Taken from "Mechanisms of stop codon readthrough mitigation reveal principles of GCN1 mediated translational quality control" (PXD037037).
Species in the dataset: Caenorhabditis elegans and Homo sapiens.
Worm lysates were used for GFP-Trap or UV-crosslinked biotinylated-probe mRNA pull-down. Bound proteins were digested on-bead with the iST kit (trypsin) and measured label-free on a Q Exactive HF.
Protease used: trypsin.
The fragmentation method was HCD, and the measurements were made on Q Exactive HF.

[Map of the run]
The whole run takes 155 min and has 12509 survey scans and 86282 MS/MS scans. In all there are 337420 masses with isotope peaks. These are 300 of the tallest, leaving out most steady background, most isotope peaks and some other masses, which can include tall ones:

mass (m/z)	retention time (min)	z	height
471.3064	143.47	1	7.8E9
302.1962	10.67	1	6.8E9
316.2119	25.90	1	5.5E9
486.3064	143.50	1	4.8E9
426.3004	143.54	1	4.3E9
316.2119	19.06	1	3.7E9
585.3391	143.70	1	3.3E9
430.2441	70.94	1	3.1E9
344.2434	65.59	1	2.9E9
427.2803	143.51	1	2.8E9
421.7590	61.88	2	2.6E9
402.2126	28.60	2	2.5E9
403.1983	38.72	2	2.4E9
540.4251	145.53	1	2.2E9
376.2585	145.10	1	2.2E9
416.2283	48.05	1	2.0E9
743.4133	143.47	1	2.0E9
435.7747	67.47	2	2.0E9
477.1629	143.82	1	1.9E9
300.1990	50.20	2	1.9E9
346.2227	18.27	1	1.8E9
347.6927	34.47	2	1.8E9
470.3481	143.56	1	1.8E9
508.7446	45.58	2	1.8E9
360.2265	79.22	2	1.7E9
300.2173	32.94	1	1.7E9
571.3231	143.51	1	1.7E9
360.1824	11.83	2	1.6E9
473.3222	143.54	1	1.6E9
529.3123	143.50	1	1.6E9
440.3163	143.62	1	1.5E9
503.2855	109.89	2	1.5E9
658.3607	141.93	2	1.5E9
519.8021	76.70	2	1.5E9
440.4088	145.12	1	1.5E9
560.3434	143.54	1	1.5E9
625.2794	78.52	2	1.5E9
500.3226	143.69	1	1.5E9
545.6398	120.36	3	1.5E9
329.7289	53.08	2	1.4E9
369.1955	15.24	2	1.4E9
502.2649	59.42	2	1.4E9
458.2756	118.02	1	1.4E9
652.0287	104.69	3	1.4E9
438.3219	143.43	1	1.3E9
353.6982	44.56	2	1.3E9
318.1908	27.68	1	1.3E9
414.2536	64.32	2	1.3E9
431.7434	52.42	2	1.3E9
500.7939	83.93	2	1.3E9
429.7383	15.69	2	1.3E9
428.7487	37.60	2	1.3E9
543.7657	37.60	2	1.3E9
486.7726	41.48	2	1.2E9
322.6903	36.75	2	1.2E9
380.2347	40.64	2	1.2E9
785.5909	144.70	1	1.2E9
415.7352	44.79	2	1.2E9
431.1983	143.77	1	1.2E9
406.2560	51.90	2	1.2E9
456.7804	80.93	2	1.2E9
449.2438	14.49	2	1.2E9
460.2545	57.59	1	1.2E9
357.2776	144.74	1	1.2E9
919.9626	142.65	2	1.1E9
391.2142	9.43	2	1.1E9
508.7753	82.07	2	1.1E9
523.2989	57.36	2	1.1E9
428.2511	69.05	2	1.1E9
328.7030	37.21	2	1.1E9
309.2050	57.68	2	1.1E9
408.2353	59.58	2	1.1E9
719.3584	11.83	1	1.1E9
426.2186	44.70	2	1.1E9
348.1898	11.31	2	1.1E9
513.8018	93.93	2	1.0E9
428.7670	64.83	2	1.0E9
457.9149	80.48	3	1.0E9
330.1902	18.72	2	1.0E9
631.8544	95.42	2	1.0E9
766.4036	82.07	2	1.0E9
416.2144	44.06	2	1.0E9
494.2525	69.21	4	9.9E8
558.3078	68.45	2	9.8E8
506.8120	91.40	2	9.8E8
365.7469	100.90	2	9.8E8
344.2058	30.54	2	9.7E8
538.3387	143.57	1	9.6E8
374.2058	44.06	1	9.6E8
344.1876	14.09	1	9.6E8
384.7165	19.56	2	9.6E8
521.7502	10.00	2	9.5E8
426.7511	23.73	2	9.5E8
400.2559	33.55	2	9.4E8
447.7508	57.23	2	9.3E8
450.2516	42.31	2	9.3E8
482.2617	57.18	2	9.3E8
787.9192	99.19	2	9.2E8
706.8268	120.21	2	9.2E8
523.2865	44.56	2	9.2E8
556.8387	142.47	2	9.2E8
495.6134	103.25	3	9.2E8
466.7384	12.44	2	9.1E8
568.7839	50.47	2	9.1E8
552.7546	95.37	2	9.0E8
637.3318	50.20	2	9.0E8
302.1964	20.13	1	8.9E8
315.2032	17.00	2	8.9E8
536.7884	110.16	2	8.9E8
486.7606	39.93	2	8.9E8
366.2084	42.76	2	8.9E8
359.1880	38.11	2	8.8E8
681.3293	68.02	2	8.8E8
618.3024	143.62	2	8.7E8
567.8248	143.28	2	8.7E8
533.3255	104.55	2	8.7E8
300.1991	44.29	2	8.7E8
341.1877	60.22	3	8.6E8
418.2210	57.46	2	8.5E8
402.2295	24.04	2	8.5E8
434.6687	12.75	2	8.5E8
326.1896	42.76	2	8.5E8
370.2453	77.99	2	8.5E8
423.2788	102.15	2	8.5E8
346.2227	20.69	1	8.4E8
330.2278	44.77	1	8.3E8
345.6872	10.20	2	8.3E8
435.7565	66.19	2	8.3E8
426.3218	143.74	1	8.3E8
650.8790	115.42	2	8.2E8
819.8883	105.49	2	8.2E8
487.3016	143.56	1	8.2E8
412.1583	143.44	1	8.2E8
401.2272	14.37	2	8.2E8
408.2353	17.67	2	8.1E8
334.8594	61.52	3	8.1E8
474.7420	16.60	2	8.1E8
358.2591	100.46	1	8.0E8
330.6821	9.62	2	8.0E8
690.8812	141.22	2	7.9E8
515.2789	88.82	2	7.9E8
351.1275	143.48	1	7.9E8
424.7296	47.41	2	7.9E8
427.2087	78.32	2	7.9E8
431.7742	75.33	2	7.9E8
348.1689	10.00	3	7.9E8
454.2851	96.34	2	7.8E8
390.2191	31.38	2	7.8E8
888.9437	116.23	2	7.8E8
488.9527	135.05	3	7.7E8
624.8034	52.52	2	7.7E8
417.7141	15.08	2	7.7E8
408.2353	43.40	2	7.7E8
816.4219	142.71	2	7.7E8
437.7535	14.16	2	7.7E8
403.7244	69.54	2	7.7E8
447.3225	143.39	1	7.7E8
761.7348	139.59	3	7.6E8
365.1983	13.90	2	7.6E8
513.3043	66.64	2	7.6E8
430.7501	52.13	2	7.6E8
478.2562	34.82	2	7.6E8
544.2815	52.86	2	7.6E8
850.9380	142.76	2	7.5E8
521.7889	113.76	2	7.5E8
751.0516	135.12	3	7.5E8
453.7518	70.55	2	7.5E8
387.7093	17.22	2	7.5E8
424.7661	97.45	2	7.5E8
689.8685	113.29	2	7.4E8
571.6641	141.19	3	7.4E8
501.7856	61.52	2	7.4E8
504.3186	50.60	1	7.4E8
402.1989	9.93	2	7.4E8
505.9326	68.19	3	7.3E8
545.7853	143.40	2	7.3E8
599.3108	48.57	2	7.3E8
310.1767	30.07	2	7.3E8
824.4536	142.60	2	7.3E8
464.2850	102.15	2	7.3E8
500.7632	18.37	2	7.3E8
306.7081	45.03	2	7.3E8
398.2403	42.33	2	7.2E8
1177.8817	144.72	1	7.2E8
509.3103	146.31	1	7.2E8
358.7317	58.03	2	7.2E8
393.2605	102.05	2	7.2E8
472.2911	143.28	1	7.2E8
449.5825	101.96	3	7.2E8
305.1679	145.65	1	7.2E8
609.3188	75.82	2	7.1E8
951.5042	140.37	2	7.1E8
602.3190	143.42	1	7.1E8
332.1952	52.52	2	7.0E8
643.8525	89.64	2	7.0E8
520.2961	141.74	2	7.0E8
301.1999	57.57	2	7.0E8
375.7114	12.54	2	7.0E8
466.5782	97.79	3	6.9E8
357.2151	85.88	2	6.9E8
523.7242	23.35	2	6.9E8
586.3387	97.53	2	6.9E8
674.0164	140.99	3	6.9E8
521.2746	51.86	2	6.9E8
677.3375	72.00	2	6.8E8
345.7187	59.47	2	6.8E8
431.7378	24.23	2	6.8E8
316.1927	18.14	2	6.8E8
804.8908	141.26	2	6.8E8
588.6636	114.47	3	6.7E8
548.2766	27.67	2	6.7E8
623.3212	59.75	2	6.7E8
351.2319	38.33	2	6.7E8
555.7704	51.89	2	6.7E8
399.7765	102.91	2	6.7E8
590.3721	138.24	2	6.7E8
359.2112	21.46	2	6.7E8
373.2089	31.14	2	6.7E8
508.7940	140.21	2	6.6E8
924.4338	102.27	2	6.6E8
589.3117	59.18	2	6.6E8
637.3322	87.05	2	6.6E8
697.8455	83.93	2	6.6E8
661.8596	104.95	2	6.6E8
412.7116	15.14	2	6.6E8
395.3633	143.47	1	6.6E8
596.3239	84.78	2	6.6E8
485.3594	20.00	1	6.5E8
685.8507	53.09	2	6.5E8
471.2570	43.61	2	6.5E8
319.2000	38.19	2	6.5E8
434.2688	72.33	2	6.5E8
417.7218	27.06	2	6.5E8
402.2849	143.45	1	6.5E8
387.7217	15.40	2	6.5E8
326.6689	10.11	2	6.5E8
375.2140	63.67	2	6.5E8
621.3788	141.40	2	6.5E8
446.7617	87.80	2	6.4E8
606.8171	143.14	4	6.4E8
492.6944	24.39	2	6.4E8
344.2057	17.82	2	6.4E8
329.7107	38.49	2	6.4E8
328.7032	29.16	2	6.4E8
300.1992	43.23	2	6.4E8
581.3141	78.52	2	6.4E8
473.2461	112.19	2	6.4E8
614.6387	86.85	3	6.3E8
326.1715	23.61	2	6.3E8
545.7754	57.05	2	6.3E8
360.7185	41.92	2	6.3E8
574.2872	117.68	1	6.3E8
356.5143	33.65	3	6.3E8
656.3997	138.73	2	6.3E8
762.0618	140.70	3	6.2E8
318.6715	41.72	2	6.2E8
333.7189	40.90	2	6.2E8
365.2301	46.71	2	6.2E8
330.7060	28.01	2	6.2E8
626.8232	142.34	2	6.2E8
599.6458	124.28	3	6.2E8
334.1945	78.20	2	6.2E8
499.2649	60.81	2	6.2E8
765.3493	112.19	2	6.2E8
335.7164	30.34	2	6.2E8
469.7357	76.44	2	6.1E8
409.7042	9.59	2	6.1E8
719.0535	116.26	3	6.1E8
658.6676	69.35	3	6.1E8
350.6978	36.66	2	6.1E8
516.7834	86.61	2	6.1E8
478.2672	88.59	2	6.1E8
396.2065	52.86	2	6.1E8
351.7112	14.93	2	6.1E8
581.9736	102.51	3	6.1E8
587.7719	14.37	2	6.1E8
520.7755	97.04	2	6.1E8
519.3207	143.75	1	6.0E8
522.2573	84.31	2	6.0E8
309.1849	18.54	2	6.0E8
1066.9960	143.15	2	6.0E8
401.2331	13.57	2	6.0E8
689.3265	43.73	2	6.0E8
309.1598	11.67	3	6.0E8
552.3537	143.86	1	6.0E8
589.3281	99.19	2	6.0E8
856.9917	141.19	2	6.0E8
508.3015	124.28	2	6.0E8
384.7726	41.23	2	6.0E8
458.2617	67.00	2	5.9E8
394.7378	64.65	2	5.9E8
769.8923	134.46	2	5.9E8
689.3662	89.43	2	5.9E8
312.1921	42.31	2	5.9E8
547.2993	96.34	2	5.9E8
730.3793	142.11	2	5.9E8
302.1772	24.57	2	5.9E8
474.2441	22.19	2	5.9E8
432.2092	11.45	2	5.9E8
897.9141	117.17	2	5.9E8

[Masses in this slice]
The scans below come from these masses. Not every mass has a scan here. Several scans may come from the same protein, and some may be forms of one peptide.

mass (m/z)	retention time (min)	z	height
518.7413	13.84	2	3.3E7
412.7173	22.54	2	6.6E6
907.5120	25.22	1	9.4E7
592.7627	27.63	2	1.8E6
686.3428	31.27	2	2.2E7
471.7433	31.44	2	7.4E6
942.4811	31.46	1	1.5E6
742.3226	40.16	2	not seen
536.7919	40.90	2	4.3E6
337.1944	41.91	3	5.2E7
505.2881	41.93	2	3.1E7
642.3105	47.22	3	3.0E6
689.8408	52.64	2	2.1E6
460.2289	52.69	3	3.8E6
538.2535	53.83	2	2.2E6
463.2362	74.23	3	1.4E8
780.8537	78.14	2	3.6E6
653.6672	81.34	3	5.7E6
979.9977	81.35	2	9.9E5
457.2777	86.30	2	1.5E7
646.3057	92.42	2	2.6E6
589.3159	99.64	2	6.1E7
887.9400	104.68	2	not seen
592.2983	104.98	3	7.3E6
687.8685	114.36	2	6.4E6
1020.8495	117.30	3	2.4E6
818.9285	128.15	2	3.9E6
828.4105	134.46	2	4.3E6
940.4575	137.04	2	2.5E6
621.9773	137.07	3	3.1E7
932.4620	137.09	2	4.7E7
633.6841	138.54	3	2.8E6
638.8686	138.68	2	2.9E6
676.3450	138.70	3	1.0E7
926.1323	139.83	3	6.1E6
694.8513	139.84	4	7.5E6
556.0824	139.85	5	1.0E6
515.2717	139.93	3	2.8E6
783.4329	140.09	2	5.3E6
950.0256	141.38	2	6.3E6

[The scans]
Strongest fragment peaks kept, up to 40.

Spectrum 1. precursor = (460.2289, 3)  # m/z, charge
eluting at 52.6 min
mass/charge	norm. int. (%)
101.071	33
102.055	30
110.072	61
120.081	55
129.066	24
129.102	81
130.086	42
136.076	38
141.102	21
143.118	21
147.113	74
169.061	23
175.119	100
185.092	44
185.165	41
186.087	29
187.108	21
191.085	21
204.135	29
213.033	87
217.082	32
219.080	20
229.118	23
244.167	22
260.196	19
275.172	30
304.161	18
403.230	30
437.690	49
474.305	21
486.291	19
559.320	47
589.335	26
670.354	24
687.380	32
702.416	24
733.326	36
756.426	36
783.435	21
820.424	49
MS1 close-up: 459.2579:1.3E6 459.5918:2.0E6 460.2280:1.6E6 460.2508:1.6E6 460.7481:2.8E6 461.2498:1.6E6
Best hit: DPENHVQGVLDR
How sure: 90%
From: Nucleolar GTP-binding protein 2 (ngp-1, Q9XXN4)
Peak assignments: {"immonium Q": 101.071, "immonium E": 102.055, "immonium H": 110.072, "y1": 175.119, "a2": 185.092, "y3": 403.230, "y5": 559.320, "y6-NH3": 670.354, "y6": 687.380}

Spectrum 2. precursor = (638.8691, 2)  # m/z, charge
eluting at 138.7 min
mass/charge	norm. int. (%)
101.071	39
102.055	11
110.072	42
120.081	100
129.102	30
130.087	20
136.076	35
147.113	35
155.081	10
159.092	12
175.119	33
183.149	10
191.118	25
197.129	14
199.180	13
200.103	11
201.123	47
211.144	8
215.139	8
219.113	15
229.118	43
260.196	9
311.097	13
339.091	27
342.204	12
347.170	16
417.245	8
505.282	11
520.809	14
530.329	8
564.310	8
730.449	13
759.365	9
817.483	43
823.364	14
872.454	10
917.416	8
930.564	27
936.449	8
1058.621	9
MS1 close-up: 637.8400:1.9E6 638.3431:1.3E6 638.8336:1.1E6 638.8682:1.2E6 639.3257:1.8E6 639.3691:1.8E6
Best hit: FAQLSSLILER
How sure: 99%
From: VAB-10A protein (G5EEC3)
Peak assignments: {"immonium Q": 101.071, "immonium E": 102.055, "immonium F": 120.081, "y1": 175.119, "a2": 191.118, "b2": 219.113, "b3": 347.170, "y3": 417.245, "y9-H2O^2+": 520.809, "y4": 530.329, "y6": 730.449, "y7": 817.483, "y8": 930.564, "y9": 1058.621}

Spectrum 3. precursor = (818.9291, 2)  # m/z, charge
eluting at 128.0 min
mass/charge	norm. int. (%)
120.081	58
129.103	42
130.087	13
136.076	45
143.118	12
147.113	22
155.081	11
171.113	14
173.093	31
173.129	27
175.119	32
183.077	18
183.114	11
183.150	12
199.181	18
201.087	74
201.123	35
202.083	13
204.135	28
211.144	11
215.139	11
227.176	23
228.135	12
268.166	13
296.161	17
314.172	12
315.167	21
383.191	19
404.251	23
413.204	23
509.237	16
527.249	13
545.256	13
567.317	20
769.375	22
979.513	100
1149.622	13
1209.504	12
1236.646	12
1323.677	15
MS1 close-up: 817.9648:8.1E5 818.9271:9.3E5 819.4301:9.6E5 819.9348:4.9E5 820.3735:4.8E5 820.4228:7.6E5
Best hit: EALSSGLPLSDYSLGK
How sure: 99%
From: VAB-10A protein (G5EEC3)
Peak assignments: {"y1-H2O": 129.103, "y1-NH3": 130.087, "immonium Y": 136.076, "int(GL-CO)": 143.118, "y1": 147.113, "int(GL)": 171.113, "a2": 173.093, "int(LS-CO)": 173.129, "b2-H2O": 183.077, "int(LS-H2O)": 183.114, "int(LP-CO)": 183.150, "b2": 201.087, "int(LS)": 201.123, "y2": 204.135, "int(LP)": 211.144, "int(GLP)": 268.166, "b3-H2O": 296.161, "b3": 314.172, "b4-H2O": 383.191, "y4": 404.251, "int(PLSD)": 413.204, "b6-H2O": 527.249, "b6": 545.256, "y5": 567.317, "y7": 769.375, "y9": 979.513, "y11": 1149.622, "y12": 1236.646, "y13": 1323.677}

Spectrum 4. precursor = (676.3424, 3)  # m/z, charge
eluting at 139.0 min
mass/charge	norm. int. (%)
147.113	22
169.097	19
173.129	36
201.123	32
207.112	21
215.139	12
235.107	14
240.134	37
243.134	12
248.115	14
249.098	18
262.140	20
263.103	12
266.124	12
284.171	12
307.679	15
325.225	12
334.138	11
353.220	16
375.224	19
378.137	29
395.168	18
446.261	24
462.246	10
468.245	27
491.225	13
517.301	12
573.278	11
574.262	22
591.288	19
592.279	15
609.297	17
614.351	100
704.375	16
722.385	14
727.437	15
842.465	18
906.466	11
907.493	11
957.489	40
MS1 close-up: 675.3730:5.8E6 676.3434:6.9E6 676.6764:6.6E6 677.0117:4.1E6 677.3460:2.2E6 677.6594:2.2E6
Best hit: QHEITLNSFDDLPAALDK
How sure: 99%
From: VAB-10A protein (G5EEC3)
Peak assignments: {"y1": 147.113, "int(PA)": 169.097, "int(SF-CO)": 207.112, "int(IT)": 215.139, "int(SF)": 235.107, "int(PAA)": 240.134, "int(EI)": 243.134, "b2-H2O": 248.115, "b2-NH3": 249.098, "y2": 262.140, "int(FD)": 263.103, "b2": 266.124, "y6^2+": 307.679, "int(LPAA)": 353.220, "y3": 375.224, "b3-NH3": 378.137, "b3": 395.168, "y4": 446.261, "int(PAALD)": 468.245, "b4-NH3": 491.225, "y5": 517.301, "b5-H2O": 591.288, "b5-NH3": 592.279, "b5": 609.297, "y6": 614.351, "b6-H2O": 704.375, "b6": 722.385, "y7": 727.437, "y8": 842.465, "y9": 957.489}

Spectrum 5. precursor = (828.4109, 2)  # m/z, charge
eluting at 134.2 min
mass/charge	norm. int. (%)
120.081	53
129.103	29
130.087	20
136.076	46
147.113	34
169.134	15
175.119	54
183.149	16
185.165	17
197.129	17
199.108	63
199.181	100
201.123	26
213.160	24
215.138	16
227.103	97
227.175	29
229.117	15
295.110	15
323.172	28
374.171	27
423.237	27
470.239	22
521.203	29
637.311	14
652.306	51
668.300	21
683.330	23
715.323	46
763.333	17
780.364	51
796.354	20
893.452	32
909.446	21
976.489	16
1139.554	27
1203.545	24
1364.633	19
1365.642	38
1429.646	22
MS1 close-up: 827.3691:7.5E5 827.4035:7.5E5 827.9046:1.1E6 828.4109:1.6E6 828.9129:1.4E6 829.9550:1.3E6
Best hit: IIPEFM[+31.9898]IQGGDFTR
How sure: 90%
From: Peptidyl-prolyl cis-trans isomerase 7 (cyn-7, P52015) (or a close relative)
Peak assignments: {"immonium F": 120.081, "y1": 175.119, "int(PE-CO)": 199.108, "a2": 199.181, "int(PE)": 227.103, "b2": 227.175, "int(PEF)": 374.171, "y3": 423.237, "y6": 652.306, "y12^2+": 715.323, "y7-NH3": 763.333, "y7": 780.364, "y8": 893.452, "y10": 1203.545, "y12": 1429.646}

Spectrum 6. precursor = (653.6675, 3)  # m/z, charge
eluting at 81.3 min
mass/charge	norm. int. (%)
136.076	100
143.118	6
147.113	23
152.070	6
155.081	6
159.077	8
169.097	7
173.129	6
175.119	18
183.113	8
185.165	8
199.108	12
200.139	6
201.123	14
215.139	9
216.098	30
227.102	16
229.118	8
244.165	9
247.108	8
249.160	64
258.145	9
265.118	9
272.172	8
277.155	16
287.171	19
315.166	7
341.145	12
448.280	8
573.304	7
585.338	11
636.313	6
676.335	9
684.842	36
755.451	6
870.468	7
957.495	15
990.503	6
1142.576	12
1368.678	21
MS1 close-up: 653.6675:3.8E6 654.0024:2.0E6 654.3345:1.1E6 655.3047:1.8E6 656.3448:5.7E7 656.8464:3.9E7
Best hit: YLTGGVPENASDAVHTTVK
How sure: 99%
From: VAB-10A protein (G5EEC3)
Peak assignments: {"immonium Y": 136.076, "y1": 147.113, "int(TG)": 159.077, "int(TV-CO)": 173.129, "int(TV-H2O)": 183.113, "int(PE-CO)": 199.108, "int(TV)": 201.123, "int(LT)": 215.139, "int(TGG)": 216.098, "int(PE)": 227.102, "a2": 249.160, "b2": 277.155, "int(TGGV)": 315.166, "int(PEN)": 341.145, "y4": 448.280, "b6-H2O": 573.304, "y5": 585.338, "y12^2+": 636.313, "y13-NH3^2+": 676.335, "y13^2+": 684.842, "y7": 755.451, "y8": 870.468, "y9": 957.495, "y11": 1142.576, "y13": 1368.678}

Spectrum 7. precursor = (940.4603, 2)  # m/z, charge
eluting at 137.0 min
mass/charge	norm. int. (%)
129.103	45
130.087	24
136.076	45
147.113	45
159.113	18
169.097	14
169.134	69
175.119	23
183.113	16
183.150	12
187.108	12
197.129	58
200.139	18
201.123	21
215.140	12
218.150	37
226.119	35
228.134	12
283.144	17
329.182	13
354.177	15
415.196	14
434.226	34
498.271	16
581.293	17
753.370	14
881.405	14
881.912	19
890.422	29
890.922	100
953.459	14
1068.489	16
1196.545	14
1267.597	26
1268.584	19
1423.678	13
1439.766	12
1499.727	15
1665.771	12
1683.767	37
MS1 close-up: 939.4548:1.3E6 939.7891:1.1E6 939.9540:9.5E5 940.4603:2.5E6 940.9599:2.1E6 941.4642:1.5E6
Best hit: VPP[+15.9949]FGVAQDAETAFSEAK
How sure: 70%
Alternatives: none of these (confidence 30%)
From: Succinate--CoA ligase [ADP-forming] subunit beta, mitochondrial (suca-1, P53588), if the peptide is right
Peak assignments: {"y1-H2O": 129.103, "y1-NH3": 130.087, "y1": 147.113, "a2": 169.134, "b2": 197.129, "y2-H2O": 200.139, "y2-NH3": 201.123, "y2": 218.150, "int(GVA)": 228.134, "y3-H2O": 329.182, "int(PP[+15.9949]FG)": 415.196, "y4": 434.226, "y5": 581.293, "y7": 753.370, "y17-H2O^2+": 881.912, "y17^2+": 890.922, "y9": 953.459, "y10": 1068.489, "y11": 1196.545, "y14": 1423.678, "y16-H2O": 1665.771}

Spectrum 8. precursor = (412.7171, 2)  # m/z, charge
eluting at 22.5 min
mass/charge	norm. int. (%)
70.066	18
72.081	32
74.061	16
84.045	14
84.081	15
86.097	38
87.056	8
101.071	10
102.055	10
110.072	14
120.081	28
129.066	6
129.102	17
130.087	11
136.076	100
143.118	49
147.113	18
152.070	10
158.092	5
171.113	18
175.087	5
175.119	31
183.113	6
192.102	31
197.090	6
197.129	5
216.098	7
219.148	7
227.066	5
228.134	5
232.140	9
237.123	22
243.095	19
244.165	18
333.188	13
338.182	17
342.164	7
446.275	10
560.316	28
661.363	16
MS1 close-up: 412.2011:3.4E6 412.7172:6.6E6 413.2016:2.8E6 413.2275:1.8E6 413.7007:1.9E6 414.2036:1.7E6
Best hit: YTNLASR
How sure: 99%
From: VAB-10A protein (G5EEC3)
Peak assignments: {"immonium T": 74.061, "immonium L/I": 86.097, "immonium N": 87.056, "immonium Y": 136.076, "y1-NH3": 158.092, "y1": 175.119, "a2": 237.123, "y3": 333.188, "y4": 446.275, "y5": 560.316, "y6": 661.363}

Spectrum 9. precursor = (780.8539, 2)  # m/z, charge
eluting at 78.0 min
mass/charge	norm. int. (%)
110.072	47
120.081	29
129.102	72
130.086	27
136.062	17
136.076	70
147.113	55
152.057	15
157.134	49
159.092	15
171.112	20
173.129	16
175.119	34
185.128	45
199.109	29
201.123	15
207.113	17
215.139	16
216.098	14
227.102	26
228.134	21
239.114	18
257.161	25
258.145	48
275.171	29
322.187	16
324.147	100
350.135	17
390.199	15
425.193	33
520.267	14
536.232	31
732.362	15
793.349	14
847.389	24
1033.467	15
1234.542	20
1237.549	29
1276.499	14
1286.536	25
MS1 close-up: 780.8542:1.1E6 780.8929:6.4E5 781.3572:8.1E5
Best hit: PPEPDWASQYDQK
How sure: 95%
From: VAB-10A protein (G5EEC3)
Peak assignments: {"y1-H2O": 129.102, "y1-NH3": 130.086, "immonium Y": 136.076, "y1": 147.113, "immonium W": 159.092, "y2-H2O": 257.161, "y2-NH3": 258.145, "y2": 275.171, "y3": 390.199, "b5": 536.232, "b7": 793.349, "y10": 1237.549, "b11": 1286.536}

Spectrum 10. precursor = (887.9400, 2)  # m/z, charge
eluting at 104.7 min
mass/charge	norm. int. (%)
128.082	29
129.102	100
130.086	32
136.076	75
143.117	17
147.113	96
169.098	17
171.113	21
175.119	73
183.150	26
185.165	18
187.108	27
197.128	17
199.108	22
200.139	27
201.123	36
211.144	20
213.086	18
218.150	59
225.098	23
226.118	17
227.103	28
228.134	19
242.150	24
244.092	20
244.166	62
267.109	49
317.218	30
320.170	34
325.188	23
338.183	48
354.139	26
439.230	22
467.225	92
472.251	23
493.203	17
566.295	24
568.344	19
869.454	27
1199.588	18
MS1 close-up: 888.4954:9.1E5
Best hit: LSHEVGW[+31.9898]QFQDVVAK
How sure: 80%
Alternatives: none of these (confidence 20%)
From: Large ribosomal subunit protein uL13 (rpl-13A, Q27389), if the peptide is right
Peak assignments: {"y1-H2O": 129.102, "y1-NH3": 130.086, "y1": 147.113, "y2-H2O": 200.139, "b2": 201.123, "y2": 218.150, "y3": 317.218, "b3-H2O": 320.170, "b3": 338.183, "int(SHE)": 354.139, "a4": 439.230, "b4": 467.225, "b5": 566.295}

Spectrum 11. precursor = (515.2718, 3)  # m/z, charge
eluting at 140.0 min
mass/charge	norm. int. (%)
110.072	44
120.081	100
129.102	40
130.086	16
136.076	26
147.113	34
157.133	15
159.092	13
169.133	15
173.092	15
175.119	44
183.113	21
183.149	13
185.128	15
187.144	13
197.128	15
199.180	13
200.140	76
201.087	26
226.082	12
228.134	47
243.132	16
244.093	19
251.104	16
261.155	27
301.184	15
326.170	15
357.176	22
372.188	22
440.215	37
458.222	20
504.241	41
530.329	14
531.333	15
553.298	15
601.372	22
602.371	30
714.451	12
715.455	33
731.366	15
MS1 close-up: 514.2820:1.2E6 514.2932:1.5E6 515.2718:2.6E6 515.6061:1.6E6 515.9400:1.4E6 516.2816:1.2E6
Best hit: NIETILENIDQNK
How sure: 99%
From: Flap endonuclease 1 (crn-1, Q9N3T2)
Peak assignments: {"y1-H2O": 129.102, "y1-NH3": 130.086, "y1": 147.113, "a2": 200.140, "b2": 228.134, "y2": 261.155, "b3": 357.176, "y3-NH3": 372.188, "b4-H2O": 440.215, "b4": 458.222, "y4": 504.241, "b5-H2O": 553.298, "y6": 731.366}

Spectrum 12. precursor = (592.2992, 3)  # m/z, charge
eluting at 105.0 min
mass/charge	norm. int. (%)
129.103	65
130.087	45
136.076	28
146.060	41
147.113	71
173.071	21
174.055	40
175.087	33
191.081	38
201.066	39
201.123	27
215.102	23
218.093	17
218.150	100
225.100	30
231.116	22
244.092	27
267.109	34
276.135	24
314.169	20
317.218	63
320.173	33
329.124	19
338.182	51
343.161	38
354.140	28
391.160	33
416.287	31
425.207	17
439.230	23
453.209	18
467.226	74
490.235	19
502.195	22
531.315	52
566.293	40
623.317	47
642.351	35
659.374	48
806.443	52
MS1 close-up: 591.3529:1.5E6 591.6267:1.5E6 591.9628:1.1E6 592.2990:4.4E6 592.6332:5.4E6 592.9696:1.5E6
Best hit: LSHEVGW[+31.9898]QFQDVVAK
How sure: 90%
From: Large ribosomal subunit protein uL13 (rpl-13A, Q27389)
Peak assignments: {"y1-H2O": 129.103, "y1-NH3": 130.087, "y1": 147.113, "b2": 201.123, "int(DV)": 215.102, "y2": 218.150, "int(SH)": 225.100, "int(QD)": 244.092, "int(HE)": 267.109, "int(QF)": 276.135, "int(DVV)": 314.169, "y3": 317.218, "b3-H2O": 320.173, "b3": 338.182, "int(QDV)": 343.161, "int(SHE)": 354.140, "int(FQD)": 391.160, "y4": 416.287, "a4": 439.230, "int(SHEV)": 453.209, "b4": 467.226, "y5": 531.315, "b5": 566.293, "b6": 623.317, "y6-NH3": 642.351, "y6": 659.374, "y7": 806.443}

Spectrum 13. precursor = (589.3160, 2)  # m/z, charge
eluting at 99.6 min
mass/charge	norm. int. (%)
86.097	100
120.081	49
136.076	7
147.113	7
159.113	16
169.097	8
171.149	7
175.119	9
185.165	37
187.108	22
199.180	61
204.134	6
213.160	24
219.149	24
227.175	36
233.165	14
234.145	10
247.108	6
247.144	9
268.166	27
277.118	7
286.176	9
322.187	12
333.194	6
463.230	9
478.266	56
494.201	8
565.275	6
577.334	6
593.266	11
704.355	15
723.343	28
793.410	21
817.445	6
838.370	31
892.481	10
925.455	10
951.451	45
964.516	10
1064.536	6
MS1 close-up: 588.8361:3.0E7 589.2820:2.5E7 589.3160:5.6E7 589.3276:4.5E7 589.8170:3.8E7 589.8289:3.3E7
Best hit: LLLDSNAEFR
How sure: 99%
From: Succinate--CoA ligase [ADP-forming] subunit beta, mitochondrial (suca-1, P53588)
Peak assignments: {"immonium L/I": 86.097, "immonium F": 120.081, "y1": 175.119, "a2": 199.180, "b2": 227.175, "int(EF)": 277.118, "y2": 322.187, "y6": 723.343, "y7": 838.370, "y8": 951.451, "y9": 1064.536}
Another precursor seems to contribute: VSVVSEVPFSK, charge 2, m/z 589.33; its peaks: y1 147.113, b2 187.108, y2 234.145, b3 286.176, y4 478.266, y5 577.334, y7 793.410, y8 892.481

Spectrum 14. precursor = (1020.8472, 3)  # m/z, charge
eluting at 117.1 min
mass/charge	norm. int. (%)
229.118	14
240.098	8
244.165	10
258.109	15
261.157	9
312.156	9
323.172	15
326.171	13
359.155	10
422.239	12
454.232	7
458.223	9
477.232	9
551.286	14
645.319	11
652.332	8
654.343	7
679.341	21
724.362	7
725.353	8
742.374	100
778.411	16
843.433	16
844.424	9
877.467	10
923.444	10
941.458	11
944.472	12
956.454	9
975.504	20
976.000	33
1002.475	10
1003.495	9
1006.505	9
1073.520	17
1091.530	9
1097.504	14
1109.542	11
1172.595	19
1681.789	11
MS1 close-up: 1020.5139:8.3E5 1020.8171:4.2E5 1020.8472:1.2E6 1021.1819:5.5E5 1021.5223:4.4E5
Best hit: unassigned

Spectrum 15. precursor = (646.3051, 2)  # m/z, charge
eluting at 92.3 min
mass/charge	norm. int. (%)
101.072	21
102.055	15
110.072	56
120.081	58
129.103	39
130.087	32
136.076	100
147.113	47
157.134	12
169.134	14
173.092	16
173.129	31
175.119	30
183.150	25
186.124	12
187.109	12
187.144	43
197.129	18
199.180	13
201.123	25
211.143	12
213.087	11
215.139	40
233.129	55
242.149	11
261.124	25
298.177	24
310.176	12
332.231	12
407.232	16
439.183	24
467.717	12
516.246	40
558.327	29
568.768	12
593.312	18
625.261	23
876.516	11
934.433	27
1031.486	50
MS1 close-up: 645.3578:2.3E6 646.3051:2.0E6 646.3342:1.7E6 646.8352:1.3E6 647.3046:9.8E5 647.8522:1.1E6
Best hit: YPPPEDWPYK
How sure: 99%
From: Flap endonuclease 1 (crn-1, Q9N3T2)
Peak assignments: {"immonium E": 102.055, "y1-H2O": 129.103, "y1-NH3": 130.087, "immonium Y": 136.076, "y1": 147.113, "a2": 233.129, "b2": 261.124, "y2": 310.176, "y3": 407.232, "int(PPED)": 439.183, "y7^2+": 467.717, "y8^2+": 516.246, "y4": 593.312, "int(PPEDW)": 625.261, "y7": 934.433, "y8": 1031.486}

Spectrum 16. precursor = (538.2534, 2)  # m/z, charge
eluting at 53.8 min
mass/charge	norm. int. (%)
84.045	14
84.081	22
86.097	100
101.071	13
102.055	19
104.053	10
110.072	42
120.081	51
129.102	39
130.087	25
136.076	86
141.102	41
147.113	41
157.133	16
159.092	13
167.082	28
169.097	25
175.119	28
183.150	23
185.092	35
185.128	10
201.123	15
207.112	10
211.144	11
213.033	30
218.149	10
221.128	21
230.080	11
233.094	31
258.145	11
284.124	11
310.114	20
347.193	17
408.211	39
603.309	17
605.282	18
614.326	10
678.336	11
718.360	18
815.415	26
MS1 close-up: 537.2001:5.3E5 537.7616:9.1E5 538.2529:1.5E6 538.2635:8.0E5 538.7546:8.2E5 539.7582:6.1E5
Best hit: EMPLEEAEK
How sure: 99%
From: VAB-10A protein (G5EEC3)
Peak assignments: {"immonium E-H2O": 84.045, "immonium K-NH3": 84.081, "immonium L/I": 86.097, "a1": 102.055, "immonium M": 104.053, "y1-H2O": 129.102, "y1-NH3": 130.087, "y1": 147.113, "a2": 233.094, "y2-H2O": 258.145, "y3": 347.193, "y7^2+": 408.211, "y5": 605.282, "y6": 718.360, "y7": 815.415}

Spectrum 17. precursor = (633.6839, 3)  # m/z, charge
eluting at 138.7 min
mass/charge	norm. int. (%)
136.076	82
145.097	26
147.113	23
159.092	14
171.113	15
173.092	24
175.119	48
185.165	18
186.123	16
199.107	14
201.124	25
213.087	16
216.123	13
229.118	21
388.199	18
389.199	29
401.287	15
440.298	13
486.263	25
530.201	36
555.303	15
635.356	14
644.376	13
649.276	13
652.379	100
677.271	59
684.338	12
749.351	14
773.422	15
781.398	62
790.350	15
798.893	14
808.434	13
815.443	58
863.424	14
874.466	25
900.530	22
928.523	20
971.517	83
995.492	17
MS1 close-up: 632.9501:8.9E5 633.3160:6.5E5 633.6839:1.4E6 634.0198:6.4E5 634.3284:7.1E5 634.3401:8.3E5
Best hit: RLAVPDYLPTEQDILR
How sure: 99%
From: Guanine nucleotide-binding protein subunit alpha (egl-30, G5EGU1)
Peak assignments: {"immonium Y": 136.076, "int(AV)": 171.113, "y1": 175.119, "int(PT)": 199.107, "int(DI-CO)": 201.124, "int(PD)": 213.087, "int(DI)": 229.118, "y3": 401.287, "b4": 440.298, "y8^2+": 486.263, "b10-NH3^2+": 555.303, "b6-NH3": 635.356, "y5": 644.376, "b6": 652.379, "y6": 773.422, "b7": 815.443, "y7": 874.466, "a8": 900.530, "b8": 928.523, "y8": 971.517}

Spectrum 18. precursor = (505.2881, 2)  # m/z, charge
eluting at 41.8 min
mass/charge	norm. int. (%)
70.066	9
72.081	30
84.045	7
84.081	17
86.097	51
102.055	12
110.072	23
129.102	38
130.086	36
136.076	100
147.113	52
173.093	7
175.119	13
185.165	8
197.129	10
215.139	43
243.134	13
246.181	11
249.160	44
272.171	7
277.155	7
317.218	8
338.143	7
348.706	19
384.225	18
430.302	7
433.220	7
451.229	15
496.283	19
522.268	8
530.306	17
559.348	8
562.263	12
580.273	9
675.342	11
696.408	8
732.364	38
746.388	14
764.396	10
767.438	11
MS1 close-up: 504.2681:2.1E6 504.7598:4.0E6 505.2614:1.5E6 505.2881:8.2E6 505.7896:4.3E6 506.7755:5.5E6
Best hit: ELAHEIAVK
How sure: 99%
From: Succinate--CoA ligase [ADP-forming] subunit beta, mitochondrial (suca-1, P53588)
Peak assignments: {"immonium V": 72.081, "immonium E-H2O": 84.045, "immonium K-NH3": 84.081, "immonium L/I": 86.097, "a1": 102.055, "immonium H": 110.072, "y1-H2O": 129.102, "y1-NH3": 130.086, "y1": 147.113, "a2": 215.139, "b2": 243.134, "y2": 246.181, "y3": 317.218, "int(AHE)": 338.143, "y6^2+": 348.706, "y7^2+": 384.225, "y4": 430.302, "b4-H2O": 433.220, "b4": 451.229, "prec-H2O^2+": 496.283, "y5": 559.348, "b5-H2O": 562.263, "b5": 580.273, "b6-H2O": 675.342, "y6": 696.408, "b7-H2O": 746.388, "b7": 764.396, "y7": 767.438}

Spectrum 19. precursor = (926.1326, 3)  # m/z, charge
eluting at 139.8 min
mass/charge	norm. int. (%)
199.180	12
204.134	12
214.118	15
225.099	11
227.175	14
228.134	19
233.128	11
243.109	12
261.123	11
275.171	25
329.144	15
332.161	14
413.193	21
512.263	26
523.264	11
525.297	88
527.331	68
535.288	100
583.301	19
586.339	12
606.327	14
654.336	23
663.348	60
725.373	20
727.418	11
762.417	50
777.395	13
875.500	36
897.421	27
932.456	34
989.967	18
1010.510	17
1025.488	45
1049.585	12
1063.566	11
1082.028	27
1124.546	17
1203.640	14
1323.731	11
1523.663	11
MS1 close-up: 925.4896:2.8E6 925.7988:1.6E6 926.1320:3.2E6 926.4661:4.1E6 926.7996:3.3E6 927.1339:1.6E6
Best hit: ILYSHLADYFPEYDGPPRDPIAAR
How sure: 90%
From: Guanine nucleotide-binding protein subunit alpha (egl-30, G5EGU1)
Peak assignments: {"a2": 199.180, "b2": 227.175, "y10^2+": 525.297, "y5": 527.331, "b6": 727.418, "y14^2+": 777.395, "y16^2+": 932.456, "b17^2+": 989.967, "y18^2+": 1025.488, "y10": 1049.585, "y19^2+": 1082.028}

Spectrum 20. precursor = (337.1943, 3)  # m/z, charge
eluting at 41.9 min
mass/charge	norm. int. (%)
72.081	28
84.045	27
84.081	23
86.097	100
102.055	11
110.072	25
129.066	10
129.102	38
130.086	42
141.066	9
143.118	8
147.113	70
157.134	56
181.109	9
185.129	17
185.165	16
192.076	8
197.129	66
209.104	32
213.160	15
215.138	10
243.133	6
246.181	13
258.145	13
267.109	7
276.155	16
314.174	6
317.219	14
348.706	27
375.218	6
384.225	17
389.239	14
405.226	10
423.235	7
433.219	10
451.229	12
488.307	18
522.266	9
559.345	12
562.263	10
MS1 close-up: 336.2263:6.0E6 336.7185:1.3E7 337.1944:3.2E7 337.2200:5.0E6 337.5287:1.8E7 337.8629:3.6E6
The same neutral mass as scan 18, at another charge and at about the same time. Recurring here: that scan's b2, b4, y1, y2, y3, y5, y6^2+ and y7^2+.
Best hit: ELAHEIAVK
How sure: 99%
From: Succinate--CoA ligase [ADP-forming] subunit beta, mitochondrial (suca-1, P53588)
Peak assignments: {"immonium V": 72.081, "immonium E-H2O": 84.045, "immonium K-NH3": 84.081, "immonium L/I": 86.097, "a1": 102.055, "immonium H": 110.072, "y1-H2O": 129.102, "y1-NH3": 130.086, "y1": 147.113, "int(LA-CO)": 157.134, "int(AH-CO)": 181.109, "int(LA)": 185.129, "int(AH)": 209.104, "a2": 215.138, "b2": 243.133, "y2": 246.181, "int(HE)": 267.109, "b3": 314.174, "y3": 317.219, "y6^2+": 348.706, "y7-H2O^2+": 375.218, "y7^2+": 384.225, "a4": 423.235, "b4-H2O": 433.219, "b4": 451.229, "y5": 559.345, "b5-H2O": 562.263}

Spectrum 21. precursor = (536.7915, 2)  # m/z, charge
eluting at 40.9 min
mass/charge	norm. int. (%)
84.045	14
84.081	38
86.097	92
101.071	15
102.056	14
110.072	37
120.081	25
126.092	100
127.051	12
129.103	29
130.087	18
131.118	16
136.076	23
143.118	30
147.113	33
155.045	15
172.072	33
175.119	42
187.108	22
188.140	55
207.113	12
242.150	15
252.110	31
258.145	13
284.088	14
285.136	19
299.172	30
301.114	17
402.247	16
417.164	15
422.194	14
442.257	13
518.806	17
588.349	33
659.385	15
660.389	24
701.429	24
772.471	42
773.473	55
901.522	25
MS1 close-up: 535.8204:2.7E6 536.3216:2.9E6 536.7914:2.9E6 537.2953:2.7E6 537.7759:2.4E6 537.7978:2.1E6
Best hit: GNEALK[+58.0055]NLR
How sure: 75%
Alternatives: none of these (confidence 25%)
From: Large ribosomal subunit protein uL13 (rpl-13A, Q27389), if the peptide is right
Peak assignments: {"immonium E-H2O": 84.045, "immonium L/I": 86.097, "immonium E": 102.056, "b2-NH3": 155.045, "b2": 172.072, "y1": 175.119, "b3-NH3": 284.088, "b3": 301.114, "y3": 402.247, "y7-H2O^2+": 442.257, "y4": 588.349, "y5": 701.429, "y6": 772.471, "y7": 901.522}

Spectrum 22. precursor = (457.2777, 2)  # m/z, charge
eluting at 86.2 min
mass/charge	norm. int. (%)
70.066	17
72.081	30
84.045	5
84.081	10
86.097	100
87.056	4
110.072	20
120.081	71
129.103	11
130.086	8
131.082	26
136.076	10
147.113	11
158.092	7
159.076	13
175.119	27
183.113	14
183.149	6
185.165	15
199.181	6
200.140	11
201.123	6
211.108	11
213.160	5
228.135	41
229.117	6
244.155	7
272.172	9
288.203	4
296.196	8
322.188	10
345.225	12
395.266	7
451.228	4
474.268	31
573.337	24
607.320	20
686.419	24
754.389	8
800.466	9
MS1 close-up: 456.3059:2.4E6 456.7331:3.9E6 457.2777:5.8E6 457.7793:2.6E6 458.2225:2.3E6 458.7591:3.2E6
Best hit: LNLVEAVR
How sure: 98%
From: VAB-10A protein (G5EEC3)
Peak assignments: {"immonium V": 72.081, "immonium E-H2O": 84.045, "immonium L/I": 86.097, "immonium N": 87.056, "y1-NH3": 158.092, "y1": 175.119, "int(LV-CO)": 185.165, "a2": 200.140, "int(VE-CO)": 201.123, "b2-NH3": 211.108, "int(LV)": 213.160, "b2": 228.135, "int(VE)": 229.117, "y3": 345.225, "y4": 474.268, "y5": 573.337, "y6": 686.419, "y7": 800.466}

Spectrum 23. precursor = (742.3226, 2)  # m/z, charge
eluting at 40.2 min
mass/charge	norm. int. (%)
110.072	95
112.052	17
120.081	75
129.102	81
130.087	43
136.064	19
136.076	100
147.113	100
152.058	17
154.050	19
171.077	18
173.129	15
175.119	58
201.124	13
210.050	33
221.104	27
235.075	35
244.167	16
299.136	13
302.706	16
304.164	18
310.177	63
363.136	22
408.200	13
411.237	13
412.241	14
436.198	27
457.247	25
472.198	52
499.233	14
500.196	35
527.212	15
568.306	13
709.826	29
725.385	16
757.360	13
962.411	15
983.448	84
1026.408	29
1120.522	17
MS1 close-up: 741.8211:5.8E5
Best hit: SM[+15.9949]QHPEANDFYK with an M+1 precursor
How sure: 99%
From: VAB-10A protein (G5EEC3)
Peak assignments: {"immonium H": 110.072, "immonium F": 120.081, "y1-H2O": 129.102, "y1-NH3": 130.087, "immonium Y": 136.076, "y1": 147.113, "b2-CH4SO": 171.077, "b2": 235.075, "b3-CH4SO": 299.136, "y2": 310.177, "b3": 363.136, "b4-CH4SO": 436.198, "y3": 457.247, "a4": 472.198, "b4": 500.196, "int(PEAND)": 527.212, "prec-CH4SO^2+": 709.826, "y6": 757.360, "y8": 983.448, "b9": 1026.408, "y9": 1120.522}

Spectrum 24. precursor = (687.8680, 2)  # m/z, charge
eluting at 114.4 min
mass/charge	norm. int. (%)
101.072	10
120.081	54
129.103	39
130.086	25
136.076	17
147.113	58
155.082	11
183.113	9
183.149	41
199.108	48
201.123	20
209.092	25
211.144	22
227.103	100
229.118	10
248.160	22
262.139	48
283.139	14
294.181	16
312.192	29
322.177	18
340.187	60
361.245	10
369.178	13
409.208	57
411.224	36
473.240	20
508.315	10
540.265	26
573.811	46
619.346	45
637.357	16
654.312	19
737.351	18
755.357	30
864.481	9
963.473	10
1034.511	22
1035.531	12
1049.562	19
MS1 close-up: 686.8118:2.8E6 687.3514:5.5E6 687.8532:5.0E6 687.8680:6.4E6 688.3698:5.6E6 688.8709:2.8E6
Best hit: LDPGQNIEFLTK
How sure: 99%
From: DnaJ homolog subfamily B member 1 (dnj-1, Q17438)
Peak assignments: {"immonium Q": 101.072, "immonium F": 120.081, "y1-H2O": 129.103, "y1-NH3": 130.086, "y1": 147.113, "a2": 201.123, "b2": 229.118, "y2": 248.160, "int(PGQ)": 283.139, "y3": 361.245, "y4": 508.315, "y10^2+": 573.811, "y5-H2O": 619.346, "y5": 637.357, "y7": 864.481, "y9": 1049.562}

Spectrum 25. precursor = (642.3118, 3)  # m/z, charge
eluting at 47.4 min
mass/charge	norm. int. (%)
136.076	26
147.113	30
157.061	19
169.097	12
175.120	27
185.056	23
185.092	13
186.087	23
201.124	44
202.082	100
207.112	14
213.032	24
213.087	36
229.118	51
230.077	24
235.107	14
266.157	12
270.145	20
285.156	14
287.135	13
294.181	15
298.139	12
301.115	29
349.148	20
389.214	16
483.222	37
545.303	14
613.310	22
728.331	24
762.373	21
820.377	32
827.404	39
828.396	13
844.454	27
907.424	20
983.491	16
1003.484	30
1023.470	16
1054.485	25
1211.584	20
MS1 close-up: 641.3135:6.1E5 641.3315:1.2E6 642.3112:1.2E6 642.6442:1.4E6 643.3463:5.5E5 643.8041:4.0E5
Best hit: SNIDNAVNNGVVDSHNQK
How sure: 99%
From: VAB-10A protein (G5EEC3)
Peak assignments: {"y1": 147.113, "b2-NH3": 185.056, "b2": 202.082, "int(NAV)": 285.156, "b3-NH3": 298.139, "int(DNA)": 301.115, "y3": 389.214, "y5": 613.310, "y6": 728.331, "y7": 827.404, "y9": 983.491, "y11": 1211.584}

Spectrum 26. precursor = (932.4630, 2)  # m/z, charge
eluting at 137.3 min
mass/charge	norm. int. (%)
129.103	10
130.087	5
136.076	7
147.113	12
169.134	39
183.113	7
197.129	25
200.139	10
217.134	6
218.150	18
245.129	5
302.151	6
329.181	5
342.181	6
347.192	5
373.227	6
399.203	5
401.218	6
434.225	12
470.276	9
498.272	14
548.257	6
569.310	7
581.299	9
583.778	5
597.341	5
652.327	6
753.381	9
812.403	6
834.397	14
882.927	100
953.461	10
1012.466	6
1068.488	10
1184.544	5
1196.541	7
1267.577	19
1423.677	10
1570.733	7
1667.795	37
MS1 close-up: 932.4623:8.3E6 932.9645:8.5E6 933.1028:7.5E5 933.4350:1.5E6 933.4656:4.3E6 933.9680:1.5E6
Best hit: VPPFGVAQDAETAFSEAK
How sure: 99%
From: Succinate--CoA ligase [ADP-forming] subunit beta, mitochondrial (suca-1, P53588)
Peak assignments: {"y1-H2O": 129.103, "y1-NH3": 130.087, "y1": 147.113, "a2": 169.134, "b2": 197.129, "y2-H2O": 200.139, "int(PF-CO)": 217.134, "y2": 218.150, "int(PF)": 245.129, "int(PFG)": 302.151, "y3-H2O": 329.181, "int(PPF)": 342.181, "y3": 347.192, "int(PPFG)": 399.203, "int(PFGV)": 401.218, "y4": 434.225, "a5": 470.276, "b5": 498.272, "int(PPFGVA)": 569.310, "y5": 581.299, "b6": 597.341, "y6": 652.327, "y7": 753.381, "y16^2+": 834.397, "y17^2+": 882.927, "y9": 953.461, "y10": 1068.488, "y11": 1196.541, "y12": 1267.577, "y14": 1423.677, "y15": 1570.733, "y16": 1667.795}

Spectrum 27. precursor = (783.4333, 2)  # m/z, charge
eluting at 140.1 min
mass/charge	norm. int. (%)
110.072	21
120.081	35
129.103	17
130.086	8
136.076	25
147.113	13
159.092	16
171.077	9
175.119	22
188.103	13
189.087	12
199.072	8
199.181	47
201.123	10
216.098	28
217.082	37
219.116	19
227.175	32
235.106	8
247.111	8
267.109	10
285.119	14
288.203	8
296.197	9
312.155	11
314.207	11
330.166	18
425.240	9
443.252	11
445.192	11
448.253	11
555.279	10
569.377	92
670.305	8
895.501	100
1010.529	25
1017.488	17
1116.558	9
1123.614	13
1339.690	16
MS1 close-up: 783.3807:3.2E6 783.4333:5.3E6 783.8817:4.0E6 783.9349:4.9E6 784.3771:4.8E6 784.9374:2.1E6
Best hit: LLSELDPNDPLALR
How sure: 99%
From: VAB-10A protein (G5EEC3)
Peak assignments: {"y1": 175.119, "int(SE-CO)": 189.087, "int(SE-H2O)": 199.072, "a2": 199.181, "int(LS)": 201.123, "int(SE)": 217.082, "b2": 227.175, "y2": 288.203, "b3-H2O": 296.197, "int(LSE-H2O)": 312.155, "b3": 314.207, "int(LSE)": 330.166, "b4-H2O": 425.240, "b4": 443.252, "int(SELD)": 445.192, "y8^2+": 448.253, "y5": 569.377, "y8": 895.501, "y9": 1010.529, "y10": 1123.614, "y12": 1339.690}
Another precursor seems to contribute: NTSFVSFLDYSSAK, charge 2, m/z 783.38; its peaks: y1 147.113, b2 216.098, y5 555.279, y6 670.305, y9 1017.488, y10 1116.558

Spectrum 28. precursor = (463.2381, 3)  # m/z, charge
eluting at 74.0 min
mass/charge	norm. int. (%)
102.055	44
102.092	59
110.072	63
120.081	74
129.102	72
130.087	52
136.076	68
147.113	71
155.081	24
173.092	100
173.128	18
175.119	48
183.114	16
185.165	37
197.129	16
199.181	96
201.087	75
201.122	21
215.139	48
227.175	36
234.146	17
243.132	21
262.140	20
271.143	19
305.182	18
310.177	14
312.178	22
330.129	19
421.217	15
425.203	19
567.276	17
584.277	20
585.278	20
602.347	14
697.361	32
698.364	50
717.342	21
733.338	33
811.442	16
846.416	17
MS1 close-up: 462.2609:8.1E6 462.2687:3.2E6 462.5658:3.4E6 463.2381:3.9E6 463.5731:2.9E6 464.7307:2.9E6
Best hit: unassigned

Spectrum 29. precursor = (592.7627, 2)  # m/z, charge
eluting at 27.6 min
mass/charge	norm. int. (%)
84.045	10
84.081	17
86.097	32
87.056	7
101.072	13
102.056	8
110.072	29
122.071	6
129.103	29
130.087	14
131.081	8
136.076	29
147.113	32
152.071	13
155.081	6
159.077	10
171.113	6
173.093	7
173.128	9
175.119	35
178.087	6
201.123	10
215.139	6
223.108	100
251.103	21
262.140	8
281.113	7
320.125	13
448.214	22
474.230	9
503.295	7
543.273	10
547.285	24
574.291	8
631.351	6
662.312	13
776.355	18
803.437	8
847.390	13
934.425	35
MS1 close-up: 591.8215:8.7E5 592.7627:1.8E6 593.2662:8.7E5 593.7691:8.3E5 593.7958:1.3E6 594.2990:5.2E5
Best hit: SYSANDVGSER
How sure: 99%
From: Uncharacterized protein T19C3.4 (T19C3.4, Q10010)
Peak assignments: {"immonium E-H2O": 84.045, "immonium N": 87.056, "immonium E": 102.056, "int(SA-CO)": 131.081, "immonium Y": 136.076, "int(SA)": 159.077, "y1": 175.119, "a2": 223.108, "b2": 251.103, "b3-H2O": 320.125, "y4": 448.214, "y5": 547.285, "y6": 662.312, "y7": 776.355, "y8": 847.390, "y9": 934.425}

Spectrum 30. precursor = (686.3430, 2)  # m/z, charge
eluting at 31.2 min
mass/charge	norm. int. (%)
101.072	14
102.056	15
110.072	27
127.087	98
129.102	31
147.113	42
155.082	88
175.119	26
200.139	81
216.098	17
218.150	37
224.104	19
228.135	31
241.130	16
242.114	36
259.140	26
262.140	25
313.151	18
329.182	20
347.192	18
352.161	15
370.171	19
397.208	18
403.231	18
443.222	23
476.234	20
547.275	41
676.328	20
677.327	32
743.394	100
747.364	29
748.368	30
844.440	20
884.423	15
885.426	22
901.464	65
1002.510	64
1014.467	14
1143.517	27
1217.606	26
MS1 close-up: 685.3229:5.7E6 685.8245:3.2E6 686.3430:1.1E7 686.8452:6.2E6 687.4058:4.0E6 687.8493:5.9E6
Best hit: GPSQTGTPVAEEAK
How sure: 99%
From: Uncharacterized protein F13E6.1 (F13E6.1, P55326)
Peak assignments: {"immonium Q": 101.072, "immonium E": 102.056, "a2": 127.087, "y1-H2O": 129.102, "y1": 147.113, "b2": 155.082, "y2-H2O": 200.139, "int(SQ)": 216.098, "y2": 218.150, "b3-H2O": 224.104, "b3": 242.114, "int(PSQ)": 313.151, "y3-H2O": 329.182, "y3": 347.192, "b4-H2O": 352.161, "b4": 370.171, "int(PVAE)": 397.208, "y4": 476.234, "y5": 547.275, "y7": 743.394, "y8": 844.440, "y9": 901.464, "y10": 1002.510, "y12": 1217.606}

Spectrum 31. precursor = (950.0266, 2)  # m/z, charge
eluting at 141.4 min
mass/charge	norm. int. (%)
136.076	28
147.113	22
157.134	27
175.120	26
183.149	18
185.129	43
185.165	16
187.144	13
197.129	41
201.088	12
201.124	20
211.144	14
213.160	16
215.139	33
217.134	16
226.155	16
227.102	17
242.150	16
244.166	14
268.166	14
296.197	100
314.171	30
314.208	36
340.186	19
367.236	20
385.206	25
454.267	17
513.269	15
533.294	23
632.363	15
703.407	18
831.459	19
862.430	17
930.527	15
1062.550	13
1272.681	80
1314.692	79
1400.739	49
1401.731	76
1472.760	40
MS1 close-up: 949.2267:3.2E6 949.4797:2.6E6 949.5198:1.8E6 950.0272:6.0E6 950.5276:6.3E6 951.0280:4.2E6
Best hit: LTVIASPSEAVQAVTEGVK
How sure: 99%
From: VAB-10A protein (G5EEC3)
Peak assignments: {"y1": 147.113, "int(IA-CO)": 157.134, "int(IA)": 185.129, "int(VI-CO)": 185.165, "a2": 187.144, "b2-H2O": 197.129, "int(EA)": 201.088, "int(TV)": 201.124, "int(VI)": 213.160, "b2": 215.139, "b3-H2O": 296.197, "b3": 314.208, "y5": 533.294, "y6": 632.363, "y7": 703.407, "y8": 831.459, "y9": 930.527, "y13": 1314.692, "y14": 1401.731, "y15": 1472.760}

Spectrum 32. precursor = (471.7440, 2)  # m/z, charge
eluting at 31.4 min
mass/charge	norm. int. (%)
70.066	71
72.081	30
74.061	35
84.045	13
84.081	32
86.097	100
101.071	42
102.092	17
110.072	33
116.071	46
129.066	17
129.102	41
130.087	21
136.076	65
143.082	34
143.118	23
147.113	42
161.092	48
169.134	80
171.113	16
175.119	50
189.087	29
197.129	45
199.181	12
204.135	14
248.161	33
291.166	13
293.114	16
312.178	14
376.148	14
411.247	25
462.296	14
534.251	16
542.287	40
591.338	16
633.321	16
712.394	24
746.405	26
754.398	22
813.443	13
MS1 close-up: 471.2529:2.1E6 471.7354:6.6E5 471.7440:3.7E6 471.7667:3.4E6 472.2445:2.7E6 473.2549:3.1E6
Best hit: STYETITK
How sure: 99%
From: VAB-10A protein (G5EEC3)
Peak assignments: {"immonium T": 74.061, "immonium E-H2O": 84.045, "immonium K-NH3": 84.081, "immonium L/I": 86.097, "y1-H2O": 129.102, "y1-NH3": 130.087, "immonium Y": 136.076, "y1": 147.113, "a2": 161.092, "b2": 189.087, "y2": 248.161, "y4": 462.296, "y5": 591.338, "y6": 754.398}

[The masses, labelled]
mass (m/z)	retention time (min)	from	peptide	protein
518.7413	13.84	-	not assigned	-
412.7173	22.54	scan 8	YTNLASR	VAB-10A protein (G5EEC3)
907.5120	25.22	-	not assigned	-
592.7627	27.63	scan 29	SYSANDVGSER	T19C3.4
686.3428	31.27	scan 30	GPSQTGTPVAEEAK	F13E6.1
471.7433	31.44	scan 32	STYETITK	VAB-10A protein (G5EEC3)
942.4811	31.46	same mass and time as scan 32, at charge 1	STYETITK	VAB-10A protein (G5EEC3)
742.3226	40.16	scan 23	SM[+15.9949]QHPEANDFYK with an M+1 precursor	VAB-10A protein (G5EEC3)
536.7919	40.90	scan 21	GNEALK[+58.0055]NLR (uncertain)	rpl-13A, if the peptide is right
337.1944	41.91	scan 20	ELAHEIAVK	suca-1
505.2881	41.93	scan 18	ELAHEIAVK	suca-1
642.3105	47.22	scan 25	SNIDNAVNNGVVDSHNQK	VAB-10A protein (G5EEC3)
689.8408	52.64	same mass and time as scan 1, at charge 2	DPENHVQGVLDR	ngp-1
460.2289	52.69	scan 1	DPENHVQGVLDR	ngp-1
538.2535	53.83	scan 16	EMPLEEAEK	VAB-10A protein (G5EEC3)
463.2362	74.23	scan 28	not assigned	-
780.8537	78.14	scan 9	PPEPDWASQYDQK	VAB-10A protein (G5EEC3)
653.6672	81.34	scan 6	YLTGGVPENASDAVHTTVK	VAB-10A protein (G5EEC3)
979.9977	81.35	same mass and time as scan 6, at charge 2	YLTGGVPENASDAVHTTVK	VAB-10A protein (G5EEC3)
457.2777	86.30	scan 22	LNLVEAVR	VAB-10A protein (G5EEC3)
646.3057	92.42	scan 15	YPPPEDWPYK	crn-1
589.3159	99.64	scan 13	LLLDSNAEFR	suca-1
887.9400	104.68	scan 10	LSHEVGW[+31.9898]QFQDVVAK (uncertain)	rpl-13A, if the peptide is right
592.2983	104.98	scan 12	LSHEVGW[+31.9898]QFQDVVAK	rpl-13A
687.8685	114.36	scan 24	LDPGQNIEFLTK	dnj-1
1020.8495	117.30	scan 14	not assigned	-
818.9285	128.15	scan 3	EALSSGLPLSDYSLGK	VAB-10A protein (G5EEC3)
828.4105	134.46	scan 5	IIPEFM[+31.9898]IQGGDFTR	cyn-7 (or a close relative)
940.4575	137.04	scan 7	VPP[+15.9949]FGVAQDAETAFSEAK (uncertain)	suca-1, if the peptide is right
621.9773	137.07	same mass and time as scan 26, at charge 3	VPPFGVAQDAETAFSEAK	suca-1
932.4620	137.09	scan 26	VPPFGVAQDAETAFSEAK	suca-1
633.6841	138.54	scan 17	RLAVPDYLPTEQDILR	egl-30
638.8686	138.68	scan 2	FAQLSSLILER	VAB-10A protein (G5EEC3)
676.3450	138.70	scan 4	QHEITLNSFDDLPAALDK	VAB-10A protein (G5EEC3)
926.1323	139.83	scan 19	ILYSHLADYFPEYDGPPRDPIAAR	egl-30
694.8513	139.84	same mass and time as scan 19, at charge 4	ILYSHLADYFPEYDGPPRDPIAAR	egl-30
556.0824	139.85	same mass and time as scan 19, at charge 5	ILYSHLADYFPEYDGPPRDPIAAR	egl-30
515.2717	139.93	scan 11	NIETILENIDQNK	crn-1
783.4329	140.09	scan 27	LLSELDPNDPLALR	VAB-10A protein (G5EEC3)
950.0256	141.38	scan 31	LTVIASPSEAVQAVTEGVK	VAB-10A protein (G5EEC3)

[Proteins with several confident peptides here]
- Scans 2, 3, 4, 6, 8, 9, 16, 22, 23, 25, 27, 31 and 32: 13 peptides of VAB-10A protein (G5EEC3). These scans cover residues 479-490, 945-958, 980-992, 1104-1121, 1338-1348, 1795-1801, 2373-2381, 2413-2431, 2442-2457, 2796-2813, 2967-2974, 2986-2993 and 3177-3195 of its 3436 residues.
- Scans 11 and 15: 2 peptides of Flap endonuclease 1 (crn-1, Q9N3T2). These scans cover residues 255-277 of its 382 residues.
- Scans 13, 18, 20 and 26: 3 peptides of Succinate--CoA ligase [ADP-forming] subunit beta, mitochondrial (suca-1, P53588). These scans cover residues 42-59, 188-196 and 246-255 of its 435 residues. Scan 7 may belong here too.
- Scans 17 and 19: 2 peptides of Guanine nucleotide-binding protein subunit alpha (egl-30, G5EGU1). These scans cover residues 162-177 and 279-302 of its 355 residues.